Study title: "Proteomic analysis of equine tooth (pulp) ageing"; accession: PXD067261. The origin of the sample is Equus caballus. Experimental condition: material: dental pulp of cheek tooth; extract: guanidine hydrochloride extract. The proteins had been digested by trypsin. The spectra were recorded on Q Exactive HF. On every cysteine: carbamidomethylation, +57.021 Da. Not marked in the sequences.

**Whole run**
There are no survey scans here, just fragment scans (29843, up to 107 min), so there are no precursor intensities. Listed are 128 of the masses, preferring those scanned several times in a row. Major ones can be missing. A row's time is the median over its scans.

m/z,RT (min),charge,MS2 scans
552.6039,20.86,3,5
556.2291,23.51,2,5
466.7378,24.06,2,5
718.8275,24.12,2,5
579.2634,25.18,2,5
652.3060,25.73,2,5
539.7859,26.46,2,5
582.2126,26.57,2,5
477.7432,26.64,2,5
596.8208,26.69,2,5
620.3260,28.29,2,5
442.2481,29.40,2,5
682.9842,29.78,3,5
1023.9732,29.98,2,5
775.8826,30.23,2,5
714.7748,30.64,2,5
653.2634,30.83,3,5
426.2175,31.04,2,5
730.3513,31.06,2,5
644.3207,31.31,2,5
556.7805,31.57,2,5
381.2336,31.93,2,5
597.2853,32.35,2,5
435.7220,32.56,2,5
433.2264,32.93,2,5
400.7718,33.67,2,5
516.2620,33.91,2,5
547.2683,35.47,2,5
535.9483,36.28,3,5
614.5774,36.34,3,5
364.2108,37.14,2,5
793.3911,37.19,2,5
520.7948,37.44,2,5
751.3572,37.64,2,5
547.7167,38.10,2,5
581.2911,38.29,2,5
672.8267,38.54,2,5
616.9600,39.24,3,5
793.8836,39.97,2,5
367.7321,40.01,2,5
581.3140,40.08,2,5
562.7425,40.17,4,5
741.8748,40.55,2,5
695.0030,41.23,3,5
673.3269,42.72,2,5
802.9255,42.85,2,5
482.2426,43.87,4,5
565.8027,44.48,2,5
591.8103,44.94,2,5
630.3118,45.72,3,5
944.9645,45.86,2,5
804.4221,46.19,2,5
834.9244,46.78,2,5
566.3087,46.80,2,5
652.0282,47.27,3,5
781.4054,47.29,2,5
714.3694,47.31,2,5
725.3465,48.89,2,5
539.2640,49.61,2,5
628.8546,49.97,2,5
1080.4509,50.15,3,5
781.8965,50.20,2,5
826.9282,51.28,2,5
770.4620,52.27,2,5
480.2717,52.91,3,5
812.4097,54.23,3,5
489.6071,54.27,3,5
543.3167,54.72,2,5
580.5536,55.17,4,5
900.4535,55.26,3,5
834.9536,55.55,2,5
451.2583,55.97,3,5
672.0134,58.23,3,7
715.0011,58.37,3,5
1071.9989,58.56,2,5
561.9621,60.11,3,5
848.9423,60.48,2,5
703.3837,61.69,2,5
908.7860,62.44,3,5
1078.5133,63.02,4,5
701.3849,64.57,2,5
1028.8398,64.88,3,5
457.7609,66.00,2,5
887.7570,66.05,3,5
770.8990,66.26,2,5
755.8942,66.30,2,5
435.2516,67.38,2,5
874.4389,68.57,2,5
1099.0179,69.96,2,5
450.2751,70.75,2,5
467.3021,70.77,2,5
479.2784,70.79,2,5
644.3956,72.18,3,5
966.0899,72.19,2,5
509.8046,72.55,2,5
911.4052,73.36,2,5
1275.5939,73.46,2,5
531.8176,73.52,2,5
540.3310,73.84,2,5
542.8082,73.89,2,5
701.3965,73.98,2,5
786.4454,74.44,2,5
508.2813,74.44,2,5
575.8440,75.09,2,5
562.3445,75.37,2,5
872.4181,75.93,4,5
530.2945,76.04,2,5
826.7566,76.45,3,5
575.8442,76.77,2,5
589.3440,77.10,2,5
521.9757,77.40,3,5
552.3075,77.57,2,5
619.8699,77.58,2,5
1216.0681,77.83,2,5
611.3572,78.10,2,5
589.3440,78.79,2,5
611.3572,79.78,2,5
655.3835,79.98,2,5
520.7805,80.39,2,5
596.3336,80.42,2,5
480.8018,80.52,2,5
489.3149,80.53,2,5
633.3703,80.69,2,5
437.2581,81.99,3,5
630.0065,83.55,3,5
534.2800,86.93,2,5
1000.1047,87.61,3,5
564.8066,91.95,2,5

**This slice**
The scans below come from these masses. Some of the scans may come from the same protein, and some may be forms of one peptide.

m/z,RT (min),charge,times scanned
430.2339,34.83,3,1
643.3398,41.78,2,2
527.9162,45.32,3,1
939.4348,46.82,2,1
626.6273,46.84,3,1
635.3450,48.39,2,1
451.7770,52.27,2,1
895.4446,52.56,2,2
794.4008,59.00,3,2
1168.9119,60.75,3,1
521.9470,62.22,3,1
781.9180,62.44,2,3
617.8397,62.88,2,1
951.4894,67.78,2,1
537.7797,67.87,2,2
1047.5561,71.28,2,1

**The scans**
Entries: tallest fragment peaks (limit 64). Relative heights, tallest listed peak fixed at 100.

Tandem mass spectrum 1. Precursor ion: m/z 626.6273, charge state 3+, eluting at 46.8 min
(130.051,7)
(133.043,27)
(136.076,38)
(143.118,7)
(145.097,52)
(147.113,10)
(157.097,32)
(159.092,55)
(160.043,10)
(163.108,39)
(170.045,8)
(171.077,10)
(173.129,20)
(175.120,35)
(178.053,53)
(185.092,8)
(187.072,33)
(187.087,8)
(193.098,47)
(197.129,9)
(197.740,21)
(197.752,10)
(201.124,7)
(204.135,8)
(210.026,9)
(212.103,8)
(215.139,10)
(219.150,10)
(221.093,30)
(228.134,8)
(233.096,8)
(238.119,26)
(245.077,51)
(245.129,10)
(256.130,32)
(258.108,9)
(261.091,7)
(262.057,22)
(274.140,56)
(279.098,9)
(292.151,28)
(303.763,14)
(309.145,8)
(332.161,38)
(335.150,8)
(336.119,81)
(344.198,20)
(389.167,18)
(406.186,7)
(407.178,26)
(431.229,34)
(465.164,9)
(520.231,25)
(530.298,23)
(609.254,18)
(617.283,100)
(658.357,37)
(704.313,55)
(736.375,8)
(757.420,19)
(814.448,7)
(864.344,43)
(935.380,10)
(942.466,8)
Likeliest peptide: SPFVVQVGEACSPNACR (near certain)
Annotated peaks: {"133.043": "immonium C(cam)", "157.097": "a(2)", "175.120": "y(1)", "185.092": "b(2)", "258.108": "GEA internal", "309.145": "y(5)²⁺", "332.161": "b(3)", "335.150": "y(2)", "344.198": "PFV internal", "406.186": "y(3)", "431.229": "b(4)", "520.231": "y(4)", "530.298": "b(5)", "617.283": "y(5)", "658.357": "b(6)", "704.313": "y(6)", "757.420": "b(7)", "814.448": "b(8)", "864.344": "y(7)", "935.380": "y(8)"}

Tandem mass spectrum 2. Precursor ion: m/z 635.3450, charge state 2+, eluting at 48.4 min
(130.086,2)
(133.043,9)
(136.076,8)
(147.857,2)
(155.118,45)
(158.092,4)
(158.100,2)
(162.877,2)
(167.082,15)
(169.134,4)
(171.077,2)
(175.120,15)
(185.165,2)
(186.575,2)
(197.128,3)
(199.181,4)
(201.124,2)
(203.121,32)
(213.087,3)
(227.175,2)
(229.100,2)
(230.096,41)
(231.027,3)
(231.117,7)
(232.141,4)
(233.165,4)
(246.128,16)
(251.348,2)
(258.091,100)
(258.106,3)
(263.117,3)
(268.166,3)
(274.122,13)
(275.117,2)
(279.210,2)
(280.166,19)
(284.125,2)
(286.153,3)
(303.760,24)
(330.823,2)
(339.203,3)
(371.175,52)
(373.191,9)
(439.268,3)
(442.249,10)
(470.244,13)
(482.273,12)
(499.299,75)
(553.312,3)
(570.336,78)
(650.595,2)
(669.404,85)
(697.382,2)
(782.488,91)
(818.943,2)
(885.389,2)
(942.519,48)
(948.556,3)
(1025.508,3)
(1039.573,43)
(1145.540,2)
Likeliest peptide: VMPCLVAPVAGR (near certain)
Annotated peaks: {"133.043": "immonium C(cam)", "158.092": "y(1)-NH3", "169.134": "PV-CO internal", "175.120": "y(1)", "197.128": "PV internal", "203.121": "a(2)", "229.100": "MP internal", "230.096": "PC-CO internal", "231.117": "b(2)", "232.141": "y(2)", "246.128": "CL-CO internal", "258.091": "PC internal", "268.166": "VAP internal", "274.122": "CL internal", "286.153": "y(3)-NH3", "339.203": "APVA internal", "371.175": "PCL internal", "373.191": "CLV internal", "470.244": "PCLV internal", "482.273": "y(5)-NH3", "499.299": "y(5)", "553.312": "y(6)-NH3", "570.336": "y(6)", "669.404": "y(7)", "782.488": "y(8)", "942.519": "y(9)", "1039.573": "y(10)"}

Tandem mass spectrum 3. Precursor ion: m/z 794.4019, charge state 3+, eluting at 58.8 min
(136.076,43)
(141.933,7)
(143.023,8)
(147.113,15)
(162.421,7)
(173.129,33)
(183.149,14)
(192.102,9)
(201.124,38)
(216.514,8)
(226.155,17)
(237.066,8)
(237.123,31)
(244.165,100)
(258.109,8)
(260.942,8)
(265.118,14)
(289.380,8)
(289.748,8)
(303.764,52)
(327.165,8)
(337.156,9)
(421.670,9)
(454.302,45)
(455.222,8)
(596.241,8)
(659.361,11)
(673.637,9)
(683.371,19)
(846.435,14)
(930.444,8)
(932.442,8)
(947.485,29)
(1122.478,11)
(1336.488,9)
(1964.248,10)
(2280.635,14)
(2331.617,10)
Likeliest peptide: YTPTQQGSMQVLVTYGGDPIPK at M+1 (very likely)
Annotated peaks: {"136.076": "immonium Y", "147.113": "y(1)", "173.129": "VT-CO internal", "201.124": "VT internal", "226.155": "y(2)-H2O", "237.123": "a(2)", "244.165": "y(2)", "265.118": "b(2)", "327.165": "PTQ internal", "454.302": "y(4)", "455.222": "PTQQ internal", "683.371": "y(7)", "846.435": "y(8)", "947.485": "y(9)", "1122.478": "b(10)"}

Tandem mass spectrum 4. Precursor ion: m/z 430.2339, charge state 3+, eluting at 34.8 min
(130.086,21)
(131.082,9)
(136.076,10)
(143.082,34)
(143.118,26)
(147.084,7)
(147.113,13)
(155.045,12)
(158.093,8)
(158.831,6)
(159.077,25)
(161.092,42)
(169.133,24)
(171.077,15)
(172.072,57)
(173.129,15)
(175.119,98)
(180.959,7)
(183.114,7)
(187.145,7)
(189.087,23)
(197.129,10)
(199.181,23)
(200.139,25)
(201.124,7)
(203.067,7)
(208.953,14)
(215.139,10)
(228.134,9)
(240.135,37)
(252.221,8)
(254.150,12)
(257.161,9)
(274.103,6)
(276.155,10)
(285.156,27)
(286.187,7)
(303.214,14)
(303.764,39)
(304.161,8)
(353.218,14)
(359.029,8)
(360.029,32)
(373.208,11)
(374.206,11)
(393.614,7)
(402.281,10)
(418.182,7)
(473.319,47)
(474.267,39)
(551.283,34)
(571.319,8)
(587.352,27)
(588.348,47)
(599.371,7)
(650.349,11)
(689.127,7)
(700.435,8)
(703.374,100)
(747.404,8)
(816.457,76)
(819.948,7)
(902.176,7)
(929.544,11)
Likeliest peptide: STGNLLDDAVKR (near certain)
Annotated peaks: {"158.093": "y(1)-NH3", "161.092": "a(2)", "171.077": "b(2)-H2O", "175.119": "y(1)", "189.087": "b(2)", "285.156": "GNL internal", "286.187": "y(2)-NH3", "303.214": "y(2)", "402.281": "y(3)", "473.319": "y(4)", "571.319": "y(5)-NH3", "588.348": "y(5)", "703.374": "y(6)", "816.457": "y(7)", "929.544": "y(8)"}

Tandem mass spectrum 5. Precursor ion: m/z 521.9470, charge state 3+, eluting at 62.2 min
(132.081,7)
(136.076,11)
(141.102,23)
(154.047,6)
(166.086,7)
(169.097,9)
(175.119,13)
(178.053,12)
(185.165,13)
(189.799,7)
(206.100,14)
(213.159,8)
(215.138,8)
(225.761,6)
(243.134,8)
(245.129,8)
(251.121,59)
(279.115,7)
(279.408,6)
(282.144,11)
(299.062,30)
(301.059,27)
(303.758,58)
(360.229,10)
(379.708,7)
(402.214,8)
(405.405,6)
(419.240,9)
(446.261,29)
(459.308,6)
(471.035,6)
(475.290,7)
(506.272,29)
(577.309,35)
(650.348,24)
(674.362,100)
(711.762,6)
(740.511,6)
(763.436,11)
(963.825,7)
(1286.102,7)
Likeliest peptide: VLFASEEIPASPFR at M+1 (near certain)
Annotated peaks: {"175.119": "y(1)", "185.165": "a(2)", "213.159": "b(2)", "245.129": "y(4)-NH3²⁺", "360.229": "b(3)", "402.214": "y(3)-NH3", "419.240": "y(3)", "506.272": "y(4)", "577.309": "y(5)", "674.362": "y(6)"}

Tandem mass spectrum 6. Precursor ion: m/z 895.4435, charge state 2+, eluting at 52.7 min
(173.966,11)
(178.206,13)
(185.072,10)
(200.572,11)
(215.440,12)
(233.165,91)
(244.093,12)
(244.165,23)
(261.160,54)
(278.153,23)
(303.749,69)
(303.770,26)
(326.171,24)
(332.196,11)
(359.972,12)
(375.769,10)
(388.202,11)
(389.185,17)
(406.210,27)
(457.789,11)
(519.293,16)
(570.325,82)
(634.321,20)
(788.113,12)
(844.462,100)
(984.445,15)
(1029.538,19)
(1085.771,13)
Likeliest peptide: IFAQDGEGQPIDIQMK (near certain)
Annotated peaks: {"233.165": "a(2)", "244.093": "QD internal", "261.160": "b(2)", "278.153": "y(2)", "326.171": "PID internal", "332.196": "b(3)", "388.202": "y(3)-H2O", "389.185": "y(3)-NH3", "406.210": "y(3)", "519.293": "y(4)", "634.321": "y(5)", "844.462": "y(7)", "1029.538": "y(9)"}

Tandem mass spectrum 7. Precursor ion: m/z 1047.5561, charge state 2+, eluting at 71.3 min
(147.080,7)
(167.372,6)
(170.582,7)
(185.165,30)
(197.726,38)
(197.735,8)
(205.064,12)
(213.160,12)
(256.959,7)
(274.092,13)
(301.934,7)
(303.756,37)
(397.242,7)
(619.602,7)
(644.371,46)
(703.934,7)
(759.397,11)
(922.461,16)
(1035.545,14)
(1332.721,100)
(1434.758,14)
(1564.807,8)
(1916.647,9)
Likeliest peptide: VILGM[Oxidation]MTPTVLYDVQELR (likely) / VILGMM[Oxidation]TPTVLYDVQELR (long shot)
Positional isomers that this scan does not fully resolve.
Annotated peaks (best match): {"185.165": "a(2)", "205.064": "GM[Oxidation] internal", "213.160": "b(2)", "644.371": "y(5)", "759.397": "y(6)", "922.461": "y(7)", "1035.545": "y(8)", "1332.721": "y(11)", "1564.807": "y(13)"}

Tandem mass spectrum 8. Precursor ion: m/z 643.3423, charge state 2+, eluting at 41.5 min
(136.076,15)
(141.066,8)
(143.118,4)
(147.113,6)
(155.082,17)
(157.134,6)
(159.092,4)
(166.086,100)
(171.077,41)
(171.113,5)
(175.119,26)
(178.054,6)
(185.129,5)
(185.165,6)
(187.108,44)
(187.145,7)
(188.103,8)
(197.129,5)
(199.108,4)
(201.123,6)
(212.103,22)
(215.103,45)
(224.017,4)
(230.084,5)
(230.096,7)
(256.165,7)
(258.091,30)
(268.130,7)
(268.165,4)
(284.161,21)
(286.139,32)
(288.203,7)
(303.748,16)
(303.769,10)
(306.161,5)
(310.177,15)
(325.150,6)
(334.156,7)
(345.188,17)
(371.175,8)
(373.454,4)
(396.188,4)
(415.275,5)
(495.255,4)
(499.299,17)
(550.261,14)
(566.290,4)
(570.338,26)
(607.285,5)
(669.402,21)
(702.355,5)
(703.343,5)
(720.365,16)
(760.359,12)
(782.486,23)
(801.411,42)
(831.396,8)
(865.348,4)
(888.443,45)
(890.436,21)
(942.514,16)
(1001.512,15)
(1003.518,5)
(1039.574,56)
Compared with scan 2, the neutral mass is about 15.99 Da heavier. Recurring here: scan 2's y(1), y(5), y(6), y(7), y(8), y(9) and y(10).
Likeliest peptide: VM[Oxidation]PCLVAPVAGR (near certain)
Annotated peaks: {"175.119": "y(1)", "499.299": "y(5)", "570.338": "y(6)", "669.402": "y(7)", "782.486": "y(8)", "942.514": "y(9)", "1039.574": "y(10)"}

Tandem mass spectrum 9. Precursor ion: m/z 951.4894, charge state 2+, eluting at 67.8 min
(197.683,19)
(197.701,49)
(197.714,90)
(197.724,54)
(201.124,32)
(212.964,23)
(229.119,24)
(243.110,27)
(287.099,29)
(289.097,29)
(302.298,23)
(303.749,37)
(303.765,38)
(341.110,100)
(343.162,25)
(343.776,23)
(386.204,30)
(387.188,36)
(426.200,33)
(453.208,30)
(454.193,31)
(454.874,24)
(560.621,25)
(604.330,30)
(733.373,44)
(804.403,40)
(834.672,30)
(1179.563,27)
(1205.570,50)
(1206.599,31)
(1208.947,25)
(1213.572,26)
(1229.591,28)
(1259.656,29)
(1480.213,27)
Likeliest peptide: LDNGALLCQLAETVQEK (very likely)
Annotated peaks: {"201.124": "a(2)", "229.119": "b(2)", "243.110": "NGA internal", "287.099": "DNG internal", "343.162": "b(3)", "386.204": "y(3)-H2O", "387.188": "y(3)-NH3", "453.208": "b(5)-H2O", "454.193": "b(5)-NH3", "604.330": "y(5)", "733.373": "y(6)", "804.403": "y(7)", "1205.570": "y(10)"}

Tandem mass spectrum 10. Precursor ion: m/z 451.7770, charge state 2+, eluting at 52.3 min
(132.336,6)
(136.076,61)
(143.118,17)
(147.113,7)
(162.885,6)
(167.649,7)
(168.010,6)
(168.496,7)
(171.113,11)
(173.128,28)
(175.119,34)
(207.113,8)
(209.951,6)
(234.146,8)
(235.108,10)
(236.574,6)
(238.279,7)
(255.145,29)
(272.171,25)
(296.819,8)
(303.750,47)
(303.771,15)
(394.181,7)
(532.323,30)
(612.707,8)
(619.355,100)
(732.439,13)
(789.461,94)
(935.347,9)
Likeliest peptide: IGISFIPR (near certain)
Annotated peaks: {"143.118": "a(2)", "171.113": "b(2)", "175.119": "y(1)", "207.113": "SF-CO internal", "235.108": "SF internal", "255.145": "y(2)-NH3", "272.171": "y(2)", "532.323": "y(4)", "619.355": "y(5)", "732.439": "y(6)", "789.461": "y(7)"}

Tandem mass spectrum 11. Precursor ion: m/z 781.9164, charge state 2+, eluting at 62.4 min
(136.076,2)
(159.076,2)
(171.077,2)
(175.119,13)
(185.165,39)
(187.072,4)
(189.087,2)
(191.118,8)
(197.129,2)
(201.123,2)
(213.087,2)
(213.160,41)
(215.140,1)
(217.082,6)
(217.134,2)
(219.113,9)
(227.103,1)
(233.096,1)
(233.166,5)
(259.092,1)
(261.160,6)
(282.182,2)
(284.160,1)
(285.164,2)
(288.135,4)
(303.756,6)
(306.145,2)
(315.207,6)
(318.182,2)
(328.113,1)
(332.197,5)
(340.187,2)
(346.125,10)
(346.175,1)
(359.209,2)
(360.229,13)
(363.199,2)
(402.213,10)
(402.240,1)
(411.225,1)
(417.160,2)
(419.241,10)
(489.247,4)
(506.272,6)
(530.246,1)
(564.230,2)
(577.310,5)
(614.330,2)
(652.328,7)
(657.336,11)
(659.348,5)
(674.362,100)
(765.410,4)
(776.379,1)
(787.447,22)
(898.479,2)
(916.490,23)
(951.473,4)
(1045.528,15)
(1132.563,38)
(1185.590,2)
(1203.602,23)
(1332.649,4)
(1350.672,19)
Likeliest peptide: VLFASEEIPASPFR (near certain)
Annotated peaks: {"159.076": "AS internal", "175.119": "y(1)", "185.165": "a(2)", "189.087": "SE-CO internal", "191.118": "FA-CO internal", "213.160": "b(2)", "217.082": "SE internal", "219.113": "FA internal", "233.166": "LF-CO internal", "259.092": "EE internal", "261.160": "LF internal", "282.182": "IPA internal", "288.135": "FAS-H2O internal", "306.145": "FAS internal", "328.113": "SEE-H2O internal", "332.197": "LFA internal", "340.187": "EIP internal", "346.125": "SEE internal", "360.229": "b(3)", "402.213": "y(3)-NH3", "411.225": "EIPA internal", "417.160": "ASEE internal", "419.241": "y(3)", "489.247": "y(4)-NH3", "506.272": "y(4)", "577.310": "y(5)", "657.336": "y(6)-NH3", "674.362": "y(6)", "776.379": "b(7)", "787.447": "y(7)", "898.479": "y(8)-H2O", "916.490": "y(8)", "1045.528": "y(9)", "1132.563": "y(10)", "1185.590": "y(11)-H2O", "1203.602": "y(11)", "1332.649": "y(12)-H2O", "1350.672": "y(12)"}

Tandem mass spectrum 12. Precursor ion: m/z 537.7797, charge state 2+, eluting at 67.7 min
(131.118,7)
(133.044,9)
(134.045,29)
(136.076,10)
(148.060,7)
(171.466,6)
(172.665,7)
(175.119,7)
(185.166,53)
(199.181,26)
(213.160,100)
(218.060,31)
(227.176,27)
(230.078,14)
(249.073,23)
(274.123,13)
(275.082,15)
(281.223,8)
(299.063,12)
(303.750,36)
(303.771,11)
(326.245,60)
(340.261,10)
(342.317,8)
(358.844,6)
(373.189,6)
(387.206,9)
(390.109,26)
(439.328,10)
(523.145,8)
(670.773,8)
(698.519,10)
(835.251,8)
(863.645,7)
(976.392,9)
Likeliest peptide: VLLILCGGDD (near certain)
Annotated peaks: {"133.044": "immonium C(cam)", "134.045": "y(1)", "185.166": "a(2)", "199.181": "LL-CO internal", "213.160": "b(2)", "218.060": "CG internal", "227.176": "LL internal", "230.078": "GGD internal", "249.073": "y(2)", "274.123": "LC internal", "275.082": "CGG internal", "326.245": "b(3)", "340.261": "LLI internal", "387.206": "ILC internal", "390.109": "CGGD internal", "439.328": "b(4)", "523.145": "y(5)"}

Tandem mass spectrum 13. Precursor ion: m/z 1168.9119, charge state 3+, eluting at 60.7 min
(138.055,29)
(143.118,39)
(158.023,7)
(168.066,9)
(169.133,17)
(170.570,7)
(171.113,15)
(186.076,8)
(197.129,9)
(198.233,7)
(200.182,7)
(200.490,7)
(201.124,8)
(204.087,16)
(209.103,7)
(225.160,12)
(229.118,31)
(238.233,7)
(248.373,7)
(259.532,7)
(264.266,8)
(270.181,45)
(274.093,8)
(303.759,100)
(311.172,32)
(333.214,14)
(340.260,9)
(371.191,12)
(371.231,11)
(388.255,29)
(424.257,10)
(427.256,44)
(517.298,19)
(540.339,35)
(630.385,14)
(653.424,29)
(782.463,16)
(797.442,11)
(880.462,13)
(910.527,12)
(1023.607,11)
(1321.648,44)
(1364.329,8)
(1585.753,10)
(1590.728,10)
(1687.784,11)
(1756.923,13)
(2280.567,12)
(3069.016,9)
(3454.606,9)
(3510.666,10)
Likeliest peptide: GLVEPVNIVDNGDGTHTVTYTPSQEGPYMVSVK at M+1 (toss-up) / GLVEPVNIVDN[Deamidated]GDGTHTVTYTPSQEGPYMVSVK (long shot)
The 1 Da shift has two readings: isotope or deamidation.
Annotated peaks (best match): {"143.118": "a(2)", "171.113": "b(2)", "270.181": "b(3)", "311.172": "PVN internal", "333.214": "y(3)", "424.257": "PVNI internal", "880.462": "y(8)", "1321.648": "y(12)", "1585.753": "y(14)"}

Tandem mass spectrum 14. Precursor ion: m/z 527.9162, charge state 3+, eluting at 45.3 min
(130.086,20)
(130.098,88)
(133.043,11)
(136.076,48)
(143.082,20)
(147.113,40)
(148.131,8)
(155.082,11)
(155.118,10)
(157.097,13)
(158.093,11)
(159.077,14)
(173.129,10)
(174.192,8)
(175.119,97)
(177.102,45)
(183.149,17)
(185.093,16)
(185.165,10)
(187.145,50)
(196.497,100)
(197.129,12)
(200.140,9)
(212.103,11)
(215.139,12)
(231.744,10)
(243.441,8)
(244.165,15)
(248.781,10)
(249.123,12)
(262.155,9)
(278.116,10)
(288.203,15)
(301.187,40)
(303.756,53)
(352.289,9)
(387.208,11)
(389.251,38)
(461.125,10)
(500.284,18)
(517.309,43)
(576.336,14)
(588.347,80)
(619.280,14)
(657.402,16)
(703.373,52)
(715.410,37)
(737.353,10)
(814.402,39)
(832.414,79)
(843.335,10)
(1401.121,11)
Likeliest peptide: AASGFNAMEDAQTLR (near certain)
Annotated peaks: {"143.082": "b(2)", "158.093": "y(1)-NH3", "175.119": "y(1)", "212.103": "b(3)-H2O", "288.203": "y(2)", "389.251": "y(3)", "500.284": "y(4)-NH3", "517.309": "y(4)", "588.347": "y(5)", "619.280": "b(7)", "703.373": "y(6)", "814.402": "y(7)-H2O", "832.414": "y(7)"}

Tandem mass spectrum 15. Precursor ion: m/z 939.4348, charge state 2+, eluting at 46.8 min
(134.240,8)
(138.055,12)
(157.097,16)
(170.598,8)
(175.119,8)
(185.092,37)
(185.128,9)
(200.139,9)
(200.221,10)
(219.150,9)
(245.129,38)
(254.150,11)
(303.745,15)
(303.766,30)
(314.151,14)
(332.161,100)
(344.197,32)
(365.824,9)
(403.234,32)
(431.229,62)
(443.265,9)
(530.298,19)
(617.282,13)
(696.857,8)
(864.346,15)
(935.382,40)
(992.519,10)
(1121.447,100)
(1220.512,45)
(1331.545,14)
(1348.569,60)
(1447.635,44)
Same neutral mass as scan 1, at another charge and at about the same time. The peaks in common include that scan's b(2), b(3), b(4), b(5), y(1), y(5), y(7) and y(8).
Likeliest peptide: SPFVVQVGEACSPNACR (near certain)
Annotated peaks: {"157.097": "a(2)", "175.119": "y(1)", "185.092": "b(2)", "245.129": "PF internal", "314.151": "b(3)-H2O", "332.161": "b(3)", "344.197": "PFV internal", "403.234": "a(4)", "431.229": "b(4)", "443.265": "PFVV internal", "530.298": "b(5)", "617.282": "y(5)", "864.346": "y(7)", "935.382": "y(8)", "1121.447": "y(10)", "1220.512": "y(11)", "1331.545": "y(12)-NH3", "1348.569": "y(12)", "1447.635": "y(13)"}

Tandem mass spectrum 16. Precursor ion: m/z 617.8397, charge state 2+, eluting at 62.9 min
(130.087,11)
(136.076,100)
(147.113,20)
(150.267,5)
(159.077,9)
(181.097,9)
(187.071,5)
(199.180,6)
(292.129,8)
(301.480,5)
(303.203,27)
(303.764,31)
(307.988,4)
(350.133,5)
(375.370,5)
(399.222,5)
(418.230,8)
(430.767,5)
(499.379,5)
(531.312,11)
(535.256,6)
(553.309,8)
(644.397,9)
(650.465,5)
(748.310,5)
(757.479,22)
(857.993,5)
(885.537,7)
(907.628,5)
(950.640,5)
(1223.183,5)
Likeliest peptide: DAYQLILDGVK (near certain)
Annotated peaks: {"130.087": "y(1)-NH3", "136.076": "immonium Y", "147.113": "y(1)", "159.077": "a(2)", "187.071": "b(2)", "292.129": "YQ internal", "303.203": "y(3)", "350.133": "b(3)", "399.222": "ILDG internal", "418.230": "y(4)", "531.312": "y(5)", "644.397": "y(6)", "757.479": "y(7)", "885.537": "y(8)"}

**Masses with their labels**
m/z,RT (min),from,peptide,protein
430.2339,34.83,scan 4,STGNLLDDAVKR,GAS2
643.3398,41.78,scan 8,VM[Oxidation]PCLVAPVAGR,FLNB
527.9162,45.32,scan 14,AASGFNAMEDAQTLR,ANXA4
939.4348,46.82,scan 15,SPFVVQVGEACSPNACR,FLNB
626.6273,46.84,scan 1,SPFVVQVGEACSPNACR,FLNB
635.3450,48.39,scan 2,VMPCLVAPVAGR,FLNB
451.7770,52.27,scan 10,IGISFIPR,FLNB
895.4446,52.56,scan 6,IFAQDGEGQPIDIQMK,FLNB
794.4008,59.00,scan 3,YTPTQQGSMQVLVTYGGDPIPK at M+1,FLNB
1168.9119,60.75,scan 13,GLVEPVNIVDNGDGTHTVTYTPSQEGPYMVSVK at M+1 (uncertain),"FLNB, if the peptide is right"
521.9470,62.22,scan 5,VLFASEEIPASPFR at M+1,FLNB
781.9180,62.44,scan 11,VLFASEEIPASPFR,FLNB
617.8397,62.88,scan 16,DAYQLILDGVK,API5
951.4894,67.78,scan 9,LDNGALLCQLAETVQEK,GAS2
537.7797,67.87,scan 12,VLLILCGGDD,ANXA4
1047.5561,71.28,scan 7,VILGM[Oxidation]MTPTVLYDVQELR (site uncertain),ANXA4

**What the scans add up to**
- Scans 1, 2, 3, 5, 6, 8, 10, 11 and 15: 6 peptides of Filamin B (FLNB, A0A5F5PVA4). These scans cover residues 440-456, 682-697, 823-836, 910-931, 988-999 and 1993-2000 of its 2633 residues. Scan 13 may belong here too.
- Scans 4 and 9: 2 peptides of Growth arrest specific 2 (GAS2, A0A3Q2H4D9). These scans cover residues 61-77 and 197-208 of its 313 residues.
- Scans 7, 12 and 14: 3 peptides of Annexin (ANXA4, F6S9R7). These scans cover residues 12-26, 81-98 and 312-321 of its 321 residues.